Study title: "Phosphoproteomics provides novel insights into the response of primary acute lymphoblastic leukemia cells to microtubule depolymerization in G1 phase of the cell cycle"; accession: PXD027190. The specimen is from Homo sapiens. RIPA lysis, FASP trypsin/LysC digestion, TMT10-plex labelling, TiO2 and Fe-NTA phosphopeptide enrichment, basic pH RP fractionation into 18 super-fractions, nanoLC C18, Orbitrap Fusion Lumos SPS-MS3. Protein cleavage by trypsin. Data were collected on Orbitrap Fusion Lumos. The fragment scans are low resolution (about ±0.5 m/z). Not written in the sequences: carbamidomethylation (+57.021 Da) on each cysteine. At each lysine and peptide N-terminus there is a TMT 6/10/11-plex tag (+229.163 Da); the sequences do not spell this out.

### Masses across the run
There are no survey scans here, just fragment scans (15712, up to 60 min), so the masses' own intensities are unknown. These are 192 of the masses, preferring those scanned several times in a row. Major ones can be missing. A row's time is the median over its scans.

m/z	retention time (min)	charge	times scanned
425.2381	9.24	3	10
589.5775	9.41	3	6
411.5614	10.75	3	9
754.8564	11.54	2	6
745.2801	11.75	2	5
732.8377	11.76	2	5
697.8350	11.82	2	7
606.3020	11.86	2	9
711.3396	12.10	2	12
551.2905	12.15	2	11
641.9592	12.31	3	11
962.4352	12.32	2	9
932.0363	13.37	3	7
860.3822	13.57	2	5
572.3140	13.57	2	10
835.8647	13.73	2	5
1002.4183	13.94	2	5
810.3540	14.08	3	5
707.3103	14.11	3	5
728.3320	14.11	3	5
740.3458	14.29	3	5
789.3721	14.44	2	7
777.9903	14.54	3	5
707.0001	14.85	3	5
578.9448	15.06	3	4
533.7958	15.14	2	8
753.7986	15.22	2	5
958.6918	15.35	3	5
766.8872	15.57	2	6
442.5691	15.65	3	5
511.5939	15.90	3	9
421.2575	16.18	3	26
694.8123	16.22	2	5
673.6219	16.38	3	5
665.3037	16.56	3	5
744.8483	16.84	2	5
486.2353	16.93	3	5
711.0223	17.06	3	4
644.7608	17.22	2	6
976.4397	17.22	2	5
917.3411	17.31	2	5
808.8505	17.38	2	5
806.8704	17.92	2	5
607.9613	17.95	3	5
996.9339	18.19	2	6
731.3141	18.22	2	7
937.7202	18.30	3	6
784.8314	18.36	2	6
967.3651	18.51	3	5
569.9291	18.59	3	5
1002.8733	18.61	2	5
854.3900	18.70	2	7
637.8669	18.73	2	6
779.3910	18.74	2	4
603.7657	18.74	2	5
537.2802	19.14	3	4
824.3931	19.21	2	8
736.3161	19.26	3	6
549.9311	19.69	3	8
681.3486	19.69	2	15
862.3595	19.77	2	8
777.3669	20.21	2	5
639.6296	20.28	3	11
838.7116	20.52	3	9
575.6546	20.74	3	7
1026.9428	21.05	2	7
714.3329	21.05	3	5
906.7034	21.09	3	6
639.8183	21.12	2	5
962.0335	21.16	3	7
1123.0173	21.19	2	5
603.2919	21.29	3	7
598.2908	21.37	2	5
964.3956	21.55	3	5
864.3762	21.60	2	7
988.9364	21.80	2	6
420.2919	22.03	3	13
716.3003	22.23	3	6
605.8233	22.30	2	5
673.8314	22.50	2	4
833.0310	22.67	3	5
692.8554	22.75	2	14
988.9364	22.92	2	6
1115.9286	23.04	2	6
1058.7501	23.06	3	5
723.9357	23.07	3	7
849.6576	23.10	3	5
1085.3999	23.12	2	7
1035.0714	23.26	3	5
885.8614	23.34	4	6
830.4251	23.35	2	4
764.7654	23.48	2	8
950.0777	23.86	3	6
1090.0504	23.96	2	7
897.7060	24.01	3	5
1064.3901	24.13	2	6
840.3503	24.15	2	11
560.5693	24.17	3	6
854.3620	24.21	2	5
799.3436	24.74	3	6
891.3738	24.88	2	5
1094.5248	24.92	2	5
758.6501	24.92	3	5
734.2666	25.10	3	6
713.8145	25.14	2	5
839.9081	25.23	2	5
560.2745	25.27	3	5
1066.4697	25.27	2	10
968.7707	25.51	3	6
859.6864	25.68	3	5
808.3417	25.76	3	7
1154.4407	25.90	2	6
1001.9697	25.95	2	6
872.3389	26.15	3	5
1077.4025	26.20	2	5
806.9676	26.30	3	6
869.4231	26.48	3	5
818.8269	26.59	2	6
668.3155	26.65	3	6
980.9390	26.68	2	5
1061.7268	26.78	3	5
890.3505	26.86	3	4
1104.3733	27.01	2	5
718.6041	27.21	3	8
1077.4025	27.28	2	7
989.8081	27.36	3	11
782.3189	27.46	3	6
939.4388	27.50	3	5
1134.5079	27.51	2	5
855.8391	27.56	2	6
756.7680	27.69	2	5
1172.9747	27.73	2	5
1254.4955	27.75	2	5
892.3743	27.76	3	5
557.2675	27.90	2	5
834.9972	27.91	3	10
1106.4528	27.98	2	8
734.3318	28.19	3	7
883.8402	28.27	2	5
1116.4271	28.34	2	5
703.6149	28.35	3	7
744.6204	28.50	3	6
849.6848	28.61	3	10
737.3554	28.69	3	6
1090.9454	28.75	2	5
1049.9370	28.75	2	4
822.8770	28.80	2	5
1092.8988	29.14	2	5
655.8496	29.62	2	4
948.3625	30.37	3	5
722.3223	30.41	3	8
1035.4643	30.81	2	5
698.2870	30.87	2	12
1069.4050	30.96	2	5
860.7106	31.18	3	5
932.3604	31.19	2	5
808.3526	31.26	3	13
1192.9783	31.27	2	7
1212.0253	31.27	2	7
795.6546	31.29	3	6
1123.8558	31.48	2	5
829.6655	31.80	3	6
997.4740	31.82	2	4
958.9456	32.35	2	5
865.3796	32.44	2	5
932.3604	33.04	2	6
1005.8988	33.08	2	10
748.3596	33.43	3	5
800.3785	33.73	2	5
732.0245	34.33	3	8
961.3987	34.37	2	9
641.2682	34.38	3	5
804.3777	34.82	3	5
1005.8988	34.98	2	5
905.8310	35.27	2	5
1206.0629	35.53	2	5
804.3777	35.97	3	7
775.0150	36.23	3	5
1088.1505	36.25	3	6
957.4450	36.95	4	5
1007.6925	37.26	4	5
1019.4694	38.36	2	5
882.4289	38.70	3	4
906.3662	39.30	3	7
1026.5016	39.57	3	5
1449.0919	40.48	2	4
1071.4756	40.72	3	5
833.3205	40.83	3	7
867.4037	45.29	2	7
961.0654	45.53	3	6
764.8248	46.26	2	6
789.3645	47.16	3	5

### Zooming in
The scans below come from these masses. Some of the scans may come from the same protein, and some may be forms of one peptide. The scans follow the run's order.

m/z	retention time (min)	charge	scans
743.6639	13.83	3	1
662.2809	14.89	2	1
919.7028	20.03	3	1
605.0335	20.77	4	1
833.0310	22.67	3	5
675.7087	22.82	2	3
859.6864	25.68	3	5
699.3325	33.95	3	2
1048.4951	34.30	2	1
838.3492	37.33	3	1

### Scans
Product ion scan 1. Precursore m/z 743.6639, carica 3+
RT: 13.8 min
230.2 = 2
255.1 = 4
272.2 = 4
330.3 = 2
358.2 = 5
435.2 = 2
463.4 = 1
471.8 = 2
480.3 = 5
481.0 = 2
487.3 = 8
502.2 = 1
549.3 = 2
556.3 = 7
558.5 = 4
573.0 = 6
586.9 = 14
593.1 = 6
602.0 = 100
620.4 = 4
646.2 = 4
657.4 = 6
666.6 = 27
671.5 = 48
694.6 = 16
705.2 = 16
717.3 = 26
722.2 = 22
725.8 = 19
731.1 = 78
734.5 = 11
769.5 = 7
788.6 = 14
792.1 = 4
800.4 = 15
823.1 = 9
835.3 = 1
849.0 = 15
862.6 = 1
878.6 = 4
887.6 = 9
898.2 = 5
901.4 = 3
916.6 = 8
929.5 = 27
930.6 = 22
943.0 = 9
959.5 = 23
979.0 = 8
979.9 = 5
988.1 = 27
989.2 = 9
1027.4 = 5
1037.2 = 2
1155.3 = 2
Top candidate: QES[Phospho]DEESRPQNANYPR, probability 99%
Fragment ions: 255.1: y2-NH3; 272.2: y2; 358.2: b1; 435.2: y3; 480.3: y8++; 487.3: b2; 549.3: y4; 556.3: b3-H3PO4; 558.5: y9++; 586.9: b8-H3PO4++; 602.0: y10++; 620.4: y5; 657.4: y11-H2O++; 666.6: y11++; 671.5: b4-H3PO4; 717.3: y6-NH3; 731.1: y12++; 734.5: y6; 769.5: b4; 788.6: y13++; 792.1: b12-H3PO4++; 800.4: b5-H3PO4; 823.1: y14-H3PO4++; 849.0: b13-H3PO4++; 887.6: y15-H3PO4++; 929.5: b6-H3PO4; 959.5: y8; 979.0: b15-H3PO4++; 1027.4: b6

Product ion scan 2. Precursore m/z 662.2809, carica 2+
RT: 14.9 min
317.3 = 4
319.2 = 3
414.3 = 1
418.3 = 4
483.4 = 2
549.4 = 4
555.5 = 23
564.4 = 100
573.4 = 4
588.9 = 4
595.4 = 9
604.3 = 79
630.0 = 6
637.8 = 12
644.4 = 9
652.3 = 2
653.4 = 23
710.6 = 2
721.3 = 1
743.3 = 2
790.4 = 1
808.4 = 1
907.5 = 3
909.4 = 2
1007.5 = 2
Top candidate: SPS[Phospho]AS[Phospho]SVGSR, probability 50%; or SPS[Phospho]ASS[Phospho]VGSR, probability 35%
Fragment ions, assuming the first: 317.3: b1; 319.2: y3; 414.3: b2; 418.3: y4; 483.4: b3-H3PO4; 652.3: b4; 653.4: prec-H2O++; 721.3: b5-H3PO4; 808.4: b6-H3PO4; 907.5: b7-H3PO4; 909.4: y9-H3PO4; 1007.5: y9

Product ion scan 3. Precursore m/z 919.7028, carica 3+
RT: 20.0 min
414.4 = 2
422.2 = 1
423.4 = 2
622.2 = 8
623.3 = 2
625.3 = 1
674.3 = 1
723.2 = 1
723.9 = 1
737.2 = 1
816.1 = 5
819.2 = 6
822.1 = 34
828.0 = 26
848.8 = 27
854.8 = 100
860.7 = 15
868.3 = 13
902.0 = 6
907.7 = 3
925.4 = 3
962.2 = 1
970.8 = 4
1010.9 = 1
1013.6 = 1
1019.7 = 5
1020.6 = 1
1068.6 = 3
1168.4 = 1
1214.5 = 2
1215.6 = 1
Top candidate: RS[Phospho]ASVDS[Phospho]RQS[Phospho]GGSYLDAECSR, probability 30%; or RSAS[Phospho]VDS[Phospho]RQS[Phospho]GGSYLDAECSR, probability 30%; or RS[Phospho]AS[Phospho]VDSRQS[Phospho]GGSYLDAECSR, probability 15%; or RS[Phospho]AS[Phospho]VDS[Phospho]RQSGGSYLDAECSR, probability 5%
Fragment ions, assuming the first: 422.2: y3; 622.2: y5; 623.3: y5 iso1; 868.3: y15-H3PO4++; 925.4: b6; 1019.7: b16-H3PO4++; 1068.6: b16++; 1214.5: y11; 1215.6: y11 iso1

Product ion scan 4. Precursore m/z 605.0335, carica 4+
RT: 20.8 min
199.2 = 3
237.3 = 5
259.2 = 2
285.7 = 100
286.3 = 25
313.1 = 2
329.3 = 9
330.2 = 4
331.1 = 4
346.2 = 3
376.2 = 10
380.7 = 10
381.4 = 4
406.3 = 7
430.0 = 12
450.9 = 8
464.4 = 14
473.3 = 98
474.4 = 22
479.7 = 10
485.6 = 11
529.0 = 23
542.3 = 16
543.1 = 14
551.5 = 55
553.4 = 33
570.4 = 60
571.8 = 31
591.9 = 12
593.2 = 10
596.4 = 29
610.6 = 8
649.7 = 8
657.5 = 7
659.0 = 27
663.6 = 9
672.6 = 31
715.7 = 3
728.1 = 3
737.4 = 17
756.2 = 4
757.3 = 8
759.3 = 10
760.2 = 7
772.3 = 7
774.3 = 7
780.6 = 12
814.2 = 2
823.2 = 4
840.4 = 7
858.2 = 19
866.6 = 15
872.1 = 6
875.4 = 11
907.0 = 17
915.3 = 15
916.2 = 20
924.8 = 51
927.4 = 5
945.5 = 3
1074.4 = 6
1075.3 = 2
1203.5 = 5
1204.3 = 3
Top candidate: SAS[Phospho]SDTSEELNSQDSPPK, probability 45%; or SASS[Phospho]DTSEELNSQDSPPK, probability 40%; or S[Phospho]ASSDTSEELNSQDSPPK, probability 15%
Fragment ions, assuming the first: 237.3: y2++; 285.7: y3++; 329.3: y4++; 376.2: y1; 450.9: y6++; 473.3: y2; 474.4: y2 iso1; 551.5: y8++; 553.4: b9-H3PO4++; 570.4: y3; 593.2: b9-H2O++; 657.5: y4; 659.0: b10++; 672.6: y10++; 715.7: b11++; 737.4: y11++; 757.3: b5; 759.3: b12++; 772.3: y5; 774.3: b13-H3PO4++; 780.6: y12++; 840.4: b6-H2O; 858.2: b6; 875.4: b15-H3PO4++; 915.3: b15-H2O++; 924.8: b15++; 927.4: b7-H2O; 945.5: b7; 1074.4: b8; 1075.3: b8 iso1; 1203.5: b9

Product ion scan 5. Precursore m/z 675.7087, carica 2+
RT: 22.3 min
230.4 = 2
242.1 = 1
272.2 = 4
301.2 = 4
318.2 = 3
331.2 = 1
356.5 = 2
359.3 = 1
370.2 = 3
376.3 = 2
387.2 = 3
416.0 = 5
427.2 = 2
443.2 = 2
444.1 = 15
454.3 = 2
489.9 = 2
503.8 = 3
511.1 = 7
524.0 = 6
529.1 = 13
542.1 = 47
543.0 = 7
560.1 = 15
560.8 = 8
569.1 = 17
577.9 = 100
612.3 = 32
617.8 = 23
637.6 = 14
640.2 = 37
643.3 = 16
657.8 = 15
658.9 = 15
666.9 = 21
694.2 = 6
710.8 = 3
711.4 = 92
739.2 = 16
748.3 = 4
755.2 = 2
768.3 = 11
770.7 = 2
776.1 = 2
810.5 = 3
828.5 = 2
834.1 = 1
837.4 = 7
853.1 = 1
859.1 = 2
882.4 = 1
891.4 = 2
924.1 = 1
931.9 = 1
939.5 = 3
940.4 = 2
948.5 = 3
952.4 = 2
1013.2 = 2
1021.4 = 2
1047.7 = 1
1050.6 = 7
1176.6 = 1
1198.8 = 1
Top candidate: unassigned

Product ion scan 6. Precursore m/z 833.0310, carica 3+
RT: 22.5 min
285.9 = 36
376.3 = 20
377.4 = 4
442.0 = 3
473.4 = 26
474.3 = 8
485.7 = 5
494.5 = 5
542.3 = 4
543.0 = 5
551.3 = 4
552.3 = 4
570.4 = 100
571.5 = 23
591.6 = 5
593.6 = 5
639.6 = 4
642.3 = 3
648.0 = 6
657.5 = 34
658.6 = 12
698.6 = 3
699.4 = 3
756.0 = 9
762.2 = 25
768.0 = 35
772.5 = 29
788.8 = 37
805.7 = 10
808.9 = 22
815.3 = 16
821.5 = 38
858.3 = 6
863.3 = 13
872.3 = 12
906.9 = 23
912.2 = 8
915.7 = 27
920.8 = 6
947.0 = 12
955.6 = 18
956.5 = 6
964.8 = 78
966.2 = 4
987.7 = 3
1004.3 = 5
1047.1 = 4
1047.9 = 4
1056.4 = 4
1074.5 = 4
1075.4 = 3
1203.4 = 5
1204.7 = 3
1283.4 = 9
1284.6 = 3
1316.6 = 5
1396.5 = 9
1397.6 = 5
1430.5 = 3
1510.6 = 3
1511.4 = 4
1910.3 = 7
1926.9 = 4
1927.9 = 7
Top candidate: SASS[Phospho]DTS[Phospho]EELNSQDSPPK, probability 20%; or SAS[Phospho]SDTS[Phospho]EELNSQDSPPK, probability 20%; or S[Phospho]ASSDTS[Phospho]EELNSQDSPPK, probability 10%; or SASS[Phospho]DTSEELNS[Phospho]QDSPPK, probability 10%
Fragment ions, assuming the first: 285.9: y3++; 376.3: y1; 377.4: y1 iso1; 473.4: y2; 474.3: y2 iso1; 494.5: y7++; 551.3: y8++; 552.3: y3-H2O; 570.4: y3; 571.5: y3 iso1; 642.3: b4; 657.5: y4; 658.6: y4 iso1; 756.0: b11++; 772.5: y5; 858.3: b6; 863.3: b13++; 872.3: b14-H3PO4++; 915.7: b15-H3PO4++; 920.8: b14++; 955.6: b15-H2O++; 964.8: b15++; 987.7: y7; 1056.4: b8-H3PO4; 1283.4: b9; 1284.6: b9 iso1; 1396.5: b10; 1397.6: b10 iso1; 1510.6: b11; 1511.4: b11 iso1; 1926.9: b16-H3PO4

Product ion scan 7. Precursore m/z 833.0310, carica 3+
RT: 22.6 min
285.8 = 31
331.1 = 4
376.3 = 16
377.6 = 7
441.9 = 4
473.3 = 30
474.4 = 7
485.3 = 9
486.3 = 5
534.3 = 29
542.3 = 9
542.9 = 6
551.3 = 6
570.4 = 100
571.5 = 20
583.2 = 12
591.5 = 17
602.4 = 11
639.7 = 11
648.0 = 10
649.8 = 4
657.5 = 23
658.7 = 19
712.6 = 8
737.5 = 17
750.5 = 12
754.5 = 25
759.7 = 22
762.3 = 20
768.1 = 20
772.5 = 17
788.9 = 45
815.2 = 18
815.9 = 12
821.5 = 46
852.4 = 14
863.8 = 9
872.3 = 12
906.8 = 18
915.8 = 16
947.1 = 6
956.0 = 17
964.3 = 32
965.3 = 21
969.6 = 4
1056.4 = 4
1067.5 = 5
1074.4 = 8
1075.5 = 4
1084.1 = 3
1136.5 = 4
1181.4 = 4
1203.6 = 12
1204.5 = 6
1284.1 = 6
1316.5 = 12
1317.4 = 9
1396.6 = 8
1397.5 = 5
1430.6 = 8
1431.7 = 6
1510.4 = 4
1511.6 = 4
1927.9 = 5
Top candidate: SASS[Phospho]DTSEELNSQDS[Phospho]PPK, probability 20%; or SASS[Phospho]DTSEELNS[Phospho]QDSPPK, probability 20%; or SAS[Phospho]SDTSEELNSQDS[Phospho]PPK, probability 15%; or SAS[Phospho]SDTSEELNS[Phospho]QDSPPK, probability 15%
Fragment ions, assuming the first: 285.8: y3++; 376.3: y1; 377.6: y5-H3PO4++; 441.9: y6-H3PO4++; 473.3: y2; 474.4: y2 iso1; 485.3: y7-H3PO4++; 534.3: y7++; 542.3: y8-H3PO4++; 570.4: y3; 571.5: y3 iso1; 591.5: y8++; 602.4: b9++; 648.0: y9++; 649.8: b10-H2O++; 712.6: y10++; 737.5: y4; 750.5: b12-H2O++; 754.5: y5-H3PO4; 759.7: b12++; 768.1: y11-H2O++; 852.4: y5; 872.3: b14-H2O++ or b14-NH3++; 915.8: b15-H3PO4++; 964.3: b15++; 969.6: y7-H3PO4; 1056.4: b8-H2O; 1067.5: y7; 1074.4: b8; 1075.5: b8 iso1; 1181.4: y8; 1203.6: b9; 1204.5: b9 iso1; 1316.5: b10; 1317.4: b10 iso1; 1430.6: b11; 1431.7: b11 iso1

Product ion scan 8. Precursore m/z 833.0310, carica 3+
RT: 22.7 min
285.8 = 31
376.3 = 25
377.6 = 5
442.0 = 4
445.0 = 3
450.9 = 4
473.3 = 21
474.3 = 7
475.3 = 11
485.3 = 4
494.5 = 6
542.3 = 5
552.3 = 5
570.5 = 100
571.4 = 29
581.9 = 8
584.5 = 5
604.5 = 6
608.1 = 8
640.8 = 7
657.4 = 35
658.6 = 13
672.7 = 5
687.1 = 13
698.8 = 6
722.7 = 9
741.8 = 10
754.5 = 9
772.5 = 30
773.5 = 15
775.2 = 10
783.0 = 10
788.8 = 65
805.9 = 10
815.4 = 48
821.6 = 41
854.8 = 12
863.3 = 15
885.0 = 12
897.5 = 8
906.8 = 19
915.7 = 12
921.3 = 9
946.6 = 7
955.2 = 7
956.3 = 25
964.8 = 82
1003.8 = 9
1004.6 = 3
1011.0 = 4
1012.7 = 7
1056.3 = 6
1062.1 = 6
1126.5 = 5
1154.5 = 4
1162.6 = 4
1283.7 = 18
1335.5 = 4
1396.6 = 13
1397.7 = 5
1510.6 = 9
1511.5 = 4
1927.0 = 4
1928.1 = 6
Top candidate: SASS[Phospho]DTS[Phospho]EELNSQDSPPK, probability 40%; or SASS[Phospho]DT[Phospho]SEELNSQDSPPK, probability 25%; or SASSDT[Phospho]S[Phospho]EELNSQDSPPK, probability 10%; or SAS[Phospho]S[Phospho]DTSEELNSQDSPPK, probability 5%
Fragment ions, assuming the first: 285.8: y3++; 376.3: y1; 450.9: y6++; 473.3: y2; 474.3: y2 iso1; 475.3: b3; 494.5: y7++; 570.5: y3; 571.4: y3 iso1; 608.1: y9++; 657.4: y4; 672.7: y10++; 698.8: b10++; 754.5: y5-H2O; 772.5: y5; 773.5: y5 iso1; 854.8: b13-H2O++ or b13-NH3++; 863.3: b13++; 915.7: b15-H3PO4++; 921.3: b14++; 964.8: b15++; 1003.8: b16-H2O++ or y15-NH3++; 1056.3: b8-H3PO4; 1126.5: a8; 1154.5: b8; 1283.7: b9; 1396.6: b10; 1397.7: b10 iso1; 1510.6: b11; 1511.5: b11 iso1; 1927.0: b16-H3PO4; 1928.1: b16-H3PO4 iso1

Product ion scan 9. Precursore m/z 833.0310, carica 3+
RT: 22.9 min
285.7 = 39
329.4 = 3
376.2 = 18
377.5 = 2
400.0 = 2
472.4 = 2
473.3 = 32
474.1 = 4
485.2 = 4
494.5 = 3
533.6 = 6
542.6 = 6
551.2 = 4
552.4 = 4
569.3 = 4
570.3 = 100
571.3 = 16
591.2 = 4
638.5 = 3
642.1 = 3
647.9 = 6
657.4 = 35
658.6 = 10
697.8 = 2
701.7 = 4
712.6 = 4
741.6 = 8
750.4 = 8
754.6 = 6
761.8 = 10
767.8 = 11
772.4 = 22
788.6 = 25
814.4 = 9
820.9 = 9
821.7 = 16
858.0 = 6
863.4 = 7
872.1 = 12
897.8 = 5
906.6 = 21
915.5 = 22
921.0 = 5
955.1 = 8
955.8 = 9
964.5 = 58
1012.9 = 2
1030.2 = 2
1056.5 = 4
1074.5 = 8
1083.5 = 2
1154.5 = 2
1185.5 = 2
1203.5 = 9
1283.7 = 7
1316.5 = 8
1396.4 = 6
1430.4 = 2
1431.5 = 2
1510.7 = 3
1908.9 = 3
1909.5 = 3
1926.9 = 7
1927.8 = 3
Top candidate: SAS[Phospho]SDTSEELNS[Phospho]QDSPPK, probability 40%; or SASS[Phospho]DTSEELNS[Phospho]QDSPPK, probability 35%; or S[Phospho]ASSDTSEELNS[Phospho]QDSPPK, probability 10%
Fragment ions, assuming the first: 285.7: y3++; 329.4: y4++; 376.2: y1; 473.3: y2; 474.1: y2 iso1; 485.2: y7-H3PO4++; 552.4: y3-H2O; 570.3: y3; 571.3: y3 iso1; 591.2: y8++; 642.1: b4; 647.9: y9++; 657.4: y4; 658.6: y4 iso1; 712.6: y10++; 750.4: b12-H3PO4++; 767.8: y11-H2O++; 772.4: y5; 814.4: b13-H3PO4++; 820.9: y12++; 821.7: y13-H3PO4++; 863.4: b13++; 872.1: b14-H3PO4++; 915.5: b15-H3PO4++; 921.0: b14++; 955.8: b15-H2O++ or b15-NH3++; 964.5: b15++; 1056.5: b8-H2O; 1074.5: b8; 1083.5: y8-H3PO4; 1185.5: b9-H2O; 1203.5: b9; 1316.5: b10; 1926.9: b16-H3PO4

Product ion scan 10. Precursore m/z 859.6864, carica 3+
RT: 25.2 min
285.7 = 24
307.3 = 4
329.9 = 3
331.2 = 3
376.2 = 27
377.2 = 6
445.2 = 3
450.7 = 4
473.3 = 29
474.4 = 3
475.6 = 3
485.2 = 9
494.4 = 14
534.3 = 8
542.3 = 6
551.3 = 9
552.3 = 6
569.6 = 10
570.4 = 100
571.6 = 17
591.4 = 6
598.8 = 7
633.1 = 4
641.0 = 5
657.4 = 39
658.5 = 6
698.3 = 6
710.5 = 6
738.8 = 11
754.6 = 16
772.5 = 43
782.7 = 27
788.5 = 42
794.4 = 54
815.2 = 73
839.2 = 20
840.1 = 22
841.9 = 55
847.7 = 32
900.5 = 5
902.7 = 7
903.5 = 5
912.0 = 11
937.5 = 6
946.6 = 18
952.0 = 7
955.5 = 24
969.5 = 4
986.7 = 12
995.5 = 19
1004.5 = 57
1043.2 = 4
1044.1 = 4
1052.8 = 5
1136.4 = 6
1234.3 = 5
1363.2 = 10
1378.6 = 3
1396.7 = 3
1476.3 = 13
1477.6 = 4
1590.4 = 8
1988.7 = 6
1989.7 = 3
Top candidate: SASS[Phospho]DT[Phospho]S[Phospho]EELNSQDSPPK, probability 30%; or SAS[Phospho]S[Phospho]DTS[Phospho]EELNSQDSPPK, probability 20%; or SAS[Phospho]SDT[Phospho]S[Phospho]EELNSQDSPPK, probability 10%; or SAS[Phospho]S[Phospho]DT[Phospho]SEELNSQDSPPK, probability 10%
Fragment ions, assuming the first: 285.7: y3++; 376.2: y1; 377.2: y1 iso1; 450.7: y6++; 473.3: y2; 474.4: y2 iso1; 494.4: y7++; 551.3: y8++; 570.4: y3; 571.6: y3 iso1; 598.8: y9-H2O++; 633.1: b9-H3PO4++; 657.4: y4; 658.5: y4 iso1; 738.8: b10++; 772.5: y5; 839.2: b12++; 900.5: y6; 903.5: b13++; 912.0: b14-H3PO4++; 952.0: b14-H2O++; 955.5: b15-H3PO4++; 969.5: y7-H2O; 995.5: b15-H2O++; 1004.5: b15++; 1136.4: b8-H3PO4; 1234.3: b8; 1363.2: b9; 1378.6: b10-H3PO4; 1590.4: b11

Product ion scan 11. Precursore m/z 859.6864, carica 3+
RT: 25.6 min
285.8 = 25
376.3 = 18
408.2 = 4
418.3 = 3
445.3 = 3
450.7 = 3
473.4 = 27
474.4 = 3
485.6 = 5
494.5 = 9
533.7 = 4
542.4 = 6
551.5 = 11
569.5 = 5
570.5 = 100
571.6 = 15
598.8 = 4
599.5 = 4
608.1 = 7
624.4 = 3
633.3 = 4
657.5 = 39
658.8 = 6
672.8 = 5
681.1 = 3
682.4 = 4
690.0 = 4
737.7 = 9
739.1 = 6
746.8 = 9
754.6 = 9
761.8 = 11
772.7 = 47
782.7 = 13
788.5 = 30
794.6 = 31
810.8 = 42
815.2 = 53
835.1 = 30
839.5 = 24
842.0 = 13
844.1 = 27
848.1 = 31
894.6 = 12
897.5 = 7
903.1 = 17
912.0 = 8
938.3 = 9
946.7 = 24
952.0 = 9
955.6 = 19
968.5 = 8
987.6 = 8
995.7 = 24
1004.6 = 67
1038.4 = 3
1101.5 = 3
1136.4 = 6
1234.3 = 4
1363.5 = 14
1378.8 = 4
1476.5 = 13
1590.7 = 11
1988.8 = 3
Top candidate: SAS[Phospho]S[Phospho]DTS[Phospho]EELNSQDSPPK, probability 25%; or S[Phospho]ASS[Phospho]DTS[Phospho]EELNSQDSPPK, probability 15%; or S[Phospho]AS[Phospho]SDTS[Phospho]EELNSQDSPPK, probability 15%; or SASS[Phospho]DT[Phospho]S[Phospho]EELNSQDSPPK, probability 10%
Fragment ions, assuming the first: 285.8: y3++; 376.3: y1; 473.4: y2; 474.4: y2 iso1; 494.5: y7++; 551.5: y8++; 570.5: y3; 571.6: y3 iso1; 598.8: y9-H2O++; 608.1: y9++; 624.4: b4-H3PO4; 633.3: b9-H3PO4++; 657.5: y4; 682.4: b9++; 690.0: b10-H3PO4++; 746.8: b11-H3PO4++; 754.6: y5-H2O; 772.7: y5; 839.5: b12++; 894.6: b13-H2O++; 912.0: b14-H3PO4++; 938.3: b6; 952.0: b14-H2O++; 955.6: b15-H3PO4++; 987.6: y7; 995.7: b15-H2O++; 1004.6: b15++; 1136.4: b8-H3PO4; 1234.3: b8; 1363.5: b9; 1476.5: b10; 1590.7: b11

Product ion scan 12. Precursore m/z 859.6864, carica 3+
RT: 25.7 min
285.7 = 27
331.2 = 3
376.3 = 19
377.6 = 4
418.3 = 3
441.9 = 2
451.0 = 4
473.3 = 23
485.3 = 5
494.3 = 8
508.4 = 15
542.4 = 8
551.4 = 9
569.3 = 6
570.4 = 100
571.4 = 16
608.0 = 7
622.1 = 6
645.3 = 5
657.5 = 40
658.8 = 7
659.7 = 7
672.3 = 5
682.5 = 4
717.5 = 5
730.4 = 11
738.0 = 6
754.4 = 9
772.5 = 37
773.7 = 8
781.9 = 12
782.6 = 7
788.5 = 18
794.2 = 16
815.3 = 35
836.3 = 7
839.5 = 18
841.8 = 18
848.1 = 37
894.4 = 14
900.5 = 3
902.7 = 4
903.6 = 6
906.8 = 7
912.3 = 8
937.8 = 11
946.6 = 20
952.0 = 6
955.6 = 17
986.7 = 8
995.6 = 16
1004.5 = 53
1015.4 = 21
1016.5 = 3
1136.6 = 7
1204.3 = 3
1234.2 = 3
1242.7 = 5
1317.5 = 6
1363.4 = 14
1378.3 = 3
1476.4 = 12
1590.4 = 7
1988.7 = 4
Top candidate: SASS[Phospho]DT[Phospho]S[Phospho]EELNSQDSPPK, probability 25%; or SAS[Phospho]SDT[Phospho]S[Phospho]EELNSQDSPPK, probability 20%; or SAS[Phospho]S[Phospho]DT[Phospho]SEELNSQDSPPK, probability 15%; or SAS[Phospho]S[Phospho]DTS[Phospho]EELNSQDSPPK, probability 15%
Fragment ions, assuming the first: 285.7: y3++; 376.3: y1; 473.3: y2; 494.3: y7++; 551.4: y8++; 570.4: y3; 571.4: y3 iso1; 608.0: y9++; 657.5: y4; 672.3: y10++; 754.4: y5-H2O; 772.5: y5; 773.7: y5 iso1; 839.5: b12++; 894.4: b13-H2O++; 900.5: y6; 903.6: b13++; 912.3: b14-H3PO4++; 952.0: b14-H2O++; 955.6: b15-H3PO4++; 995.6: b15-H2O++; 1004.5: b15++; 1363.4: b9; 1476.4: b10

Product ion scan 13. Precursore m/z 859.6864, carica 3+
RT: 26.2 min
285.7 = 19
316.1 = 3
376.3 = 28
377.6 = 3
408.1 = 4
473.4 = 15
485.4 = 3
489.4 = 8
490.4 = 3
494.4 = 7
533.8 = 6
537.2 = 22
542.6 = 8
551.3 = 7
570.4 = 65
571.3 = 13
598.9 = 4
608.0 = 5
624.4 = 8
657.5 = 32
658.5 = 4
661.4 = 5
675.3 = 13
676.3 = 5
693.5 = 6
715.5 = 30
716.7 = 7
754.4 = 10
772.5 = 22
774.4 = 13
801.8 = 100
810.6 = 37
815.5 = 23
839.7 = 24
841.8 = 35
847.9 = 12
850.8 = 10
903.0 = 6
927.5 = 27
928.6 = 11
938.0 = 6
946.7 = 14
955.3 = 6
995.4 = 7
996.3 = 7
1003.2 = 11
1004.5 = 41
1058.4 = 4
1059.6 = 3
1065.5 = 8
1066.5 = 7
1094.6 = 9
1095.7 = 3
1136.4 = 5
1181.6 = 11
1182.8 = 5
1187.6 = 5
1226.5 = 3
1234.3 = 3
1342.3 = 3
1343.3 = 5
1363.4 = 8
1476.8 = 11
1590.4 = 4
Top candidate: SAS[Phospho]S[Phospho]DTS[Phospho]EELNSQDSPPK, probability 20%; or SAS[Phospho]S[Phospho]DT[Phospho]SEELNSQDSPPK, probability 15%; or S[Phospho]AS[Phospho]SDTS[Phospho]EELNSQDSPPK, probability 15%; or S[Phospho]AS[Phospho]SDT[Phospho]SEELNSQDSPPK, probability 15%
Fragment ions, assuming the first: 285.7: y3++; 376.3: y1; 473.4: y2; 494.4: y7++; 537.2: b3-H2O; 551.3: y8++; 570.4: y3; 571.3: y3 iso1; 598.9: y9-H2O++; 608.0: y9++; 624.4: b4-H3PO4; 657.5: y4; 658.5: y4 iso1; 754.4: y5-H2O; 772.5: y5; 839.7: b12++; 955.3: b15-H3PO4++; 995.4: b15-H2O++; 1004.5: b15++; 1136.4: b8-H3PO4; 1234.3: b8; 1363.4: b9

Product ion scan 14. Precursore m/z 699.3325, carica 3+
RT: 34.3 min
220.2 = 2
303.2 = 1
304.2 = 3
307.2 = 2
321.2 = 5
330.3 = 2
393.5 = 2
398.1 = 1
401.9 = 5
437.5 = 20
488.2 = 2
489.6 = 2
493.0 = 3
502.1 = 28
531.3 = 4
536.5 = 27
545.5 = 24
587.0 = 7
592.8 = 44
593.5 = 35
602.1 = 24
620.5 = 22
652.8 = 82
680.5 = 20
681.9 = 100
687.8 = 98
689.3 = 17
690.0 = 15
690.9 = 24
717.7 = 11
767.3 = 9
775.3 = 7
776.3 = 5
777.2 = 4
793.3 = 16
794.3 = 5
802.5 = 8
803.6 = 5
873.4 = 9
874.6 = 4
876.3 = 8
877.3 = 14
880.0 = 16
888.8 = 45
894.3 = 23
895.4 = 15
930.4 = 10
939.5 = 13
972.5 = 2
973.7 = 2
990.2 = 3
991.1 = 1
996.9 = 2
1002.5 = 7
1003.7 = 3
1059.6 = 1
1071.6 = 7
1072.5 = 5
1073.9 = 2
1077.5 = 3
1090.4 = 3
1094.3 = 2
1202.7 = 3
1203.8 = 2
Top candidate: SGLSDLAESLTNDNETNS, probability 90%
Fragment ions: 220.2: y2; 304.2: y3-NH3; 321.2: y3; 437.5: b7++; 536.5: b9-H2O++; 545.5: b9++; 592.8: b10-H2O++; 602.1: b10++; 652.8: b11++; 689.3: b5; 767.3: b13++; 775.3: y7-H2O; 793.3: y7; 794.3: y7 iso1; 802.5: b6; 803.6: b6 iso1; 873.4: b7; 874.6: b7 iso1; 876.3: y8-H2O; 877.3: y8-NH3; 888.8: b15++; 894.3: y8; 895.4: y8 iso1; 930.4: b16-H2O++ or b16-NH3++; 1002.5: b8; 1003.7: b8 iso1; 1071.6: b9-H2O; 1072.5: b9-H2O iso1; 1077.5: y10-NH3; 1094.3: y10; 1202.7: b10; 1203.8: b10 iso1

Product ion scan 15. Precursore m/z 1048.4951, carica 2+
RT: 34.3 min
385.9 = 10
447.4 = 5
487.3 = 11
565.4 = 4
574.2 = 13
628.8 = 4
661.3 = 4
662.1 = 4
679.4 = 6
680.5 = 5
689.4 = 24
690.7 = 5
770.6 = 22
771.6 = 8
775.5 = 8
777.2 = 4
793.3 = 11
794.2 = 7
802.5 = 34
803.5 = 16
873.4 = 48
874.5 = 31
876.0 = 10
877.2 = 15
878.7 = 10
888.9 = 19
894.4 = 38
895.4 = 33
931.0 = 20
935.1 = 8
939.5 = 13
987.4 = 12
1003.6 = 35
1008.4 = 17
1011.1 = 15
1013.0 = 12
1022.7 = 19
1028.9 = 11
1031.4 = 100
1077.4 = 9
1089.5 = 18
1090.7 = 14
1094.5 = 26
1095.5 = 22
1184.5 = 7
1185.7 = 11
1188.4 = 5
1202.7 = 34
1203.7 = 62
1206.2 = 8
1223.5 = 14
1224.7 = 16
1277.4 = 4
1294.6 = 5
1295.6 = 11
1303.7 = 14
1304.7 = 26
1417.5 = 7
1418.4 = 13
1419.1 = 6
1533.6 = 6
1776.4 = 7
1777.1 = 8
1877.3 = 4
Same neutral mass as scan 14, at another charge and at about the same time. Shared peaks include scan 14's b5, b6, b7, b10, y7, y8 and y10.
Top candidate: SGLSDLAESLTNDNETNS, probability 99%
Fragment ions: 487.3: b3; 574.2: b4; 661.3: y6-H2O; 679.4: y6; 689.4: b5; 793.3: y7; 794.2: y7 iso1; 802.5: b6; 803.5: b6 iso1; 873.4: b7; 874.5: b7 iso1; 877.2: y8-NH3; 894.4: y8; 1077.4: y10-NH3; 1089.5: b9; 1094.5: y10; 1095.5: y10 iso1; 1184.5: b10-H2O; 1202.7: b10; 1223.5: y11; 1277.4: y12-NH3; 1294.6: y12; 1303.7: b11

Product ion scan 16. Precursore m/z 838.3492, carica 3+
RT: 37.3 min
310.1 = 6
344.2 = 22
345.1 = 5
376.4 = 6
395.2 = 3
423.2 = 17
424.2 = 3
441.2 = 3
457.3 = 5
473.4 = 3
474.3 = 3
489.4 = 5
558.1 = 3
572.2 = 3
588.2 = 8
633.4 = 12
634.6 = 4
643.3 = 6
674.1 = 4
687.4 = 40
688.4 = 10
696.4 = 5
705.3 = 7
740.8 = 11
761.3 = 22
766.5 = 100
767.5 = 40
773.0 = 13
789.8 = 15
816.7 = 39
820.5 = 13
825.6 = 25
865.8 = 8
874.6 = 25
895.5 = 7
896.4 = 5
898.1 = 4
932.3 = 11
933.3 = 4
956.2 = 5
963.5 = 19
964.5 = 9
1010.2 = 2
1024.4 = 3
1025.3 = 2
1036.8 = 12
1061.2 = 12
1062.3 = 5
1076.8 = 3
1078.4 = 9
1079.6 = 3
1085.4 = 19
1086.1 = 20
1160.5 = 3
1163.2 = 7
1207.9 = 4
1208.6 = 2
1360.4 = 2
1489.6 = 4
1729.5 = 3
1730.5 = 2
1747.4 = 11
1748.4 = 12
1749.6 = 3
Top candidate: DENVEFDS[Phospho]DEEEPPDLPLD, probability 99%
Fragment ions: 344.2: y3; 457.3: y4; 572.2: y5; 588.2: b3; 687.4: b4; 688.4: b4 iso1; 696.4: b10-H3PO4++; 761.3: b11-H3PO4++; 766.5: y7; 767.5: y7 iso1; 816.7: b5; 825.6: b12-H3PO4++; 874.6: b12++; 895.5: y8; 963.5: b6; 964.5: b6 iso1; 1024.4: y9; 1036.8: b16-H3PO4++; 1078.4: b7; 1079.6: b7 iso1; 1085.4: b16++ or b17-H3PO4++; 1360.4: b9; 1489.6: b10

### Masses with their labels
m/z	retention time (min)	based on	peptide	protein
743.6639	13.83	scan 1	QES[Phospho]DEESRPQNANYPR	TRIM24
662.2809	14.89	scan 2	SPS[Phospho]AS[Phospho]SVGSR (site uncertain)	TRIM24
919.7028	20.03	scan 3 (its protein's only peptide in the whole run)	RS[Phospho]ASVDS[Phospho]RQS[Phospho]GGSYLDAECSR (only a guess)	SNRNP48, if the peptide is right (rests on one peptide)
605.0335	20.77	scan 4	SAS[Phospho]SDTSEELNSQDSPPK (site uncertain)	NHERF1
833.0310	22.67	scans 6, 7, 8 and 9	SASS[Phospho]DTS[Phospho]EELNSQDSPPK (only a guess)	NHERF1, if the peptide is right
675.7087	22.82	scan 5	unknown	-
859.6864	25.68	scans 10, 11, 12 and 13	SASS[Phospho]DT[Phospho]S[Phospho]EELNSQDSPPK (only a guess)	NHERF1, if the peptide is right
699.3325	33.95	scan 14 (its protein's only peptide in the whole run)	SGLSDLAESLTNDNETNS	THOC1 (rests on one peptide)
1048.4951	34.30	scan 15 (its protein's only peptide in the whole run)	SGLSDLAESLTNDNETNS	THOC1 (rests on one peptide)
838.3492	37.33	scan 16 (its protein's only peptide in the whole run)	DENVEFDS[Phospho]DEEEPPDLPLD	SCNM1 (rests on one peptide)

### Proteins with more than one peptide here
- Scans 1 and 2: 2 peptides of Transcription intermediary factor 1-alpha (TRIM24, O15164). These scans cover residues 685-694 and 742-757 of its 1050 residues.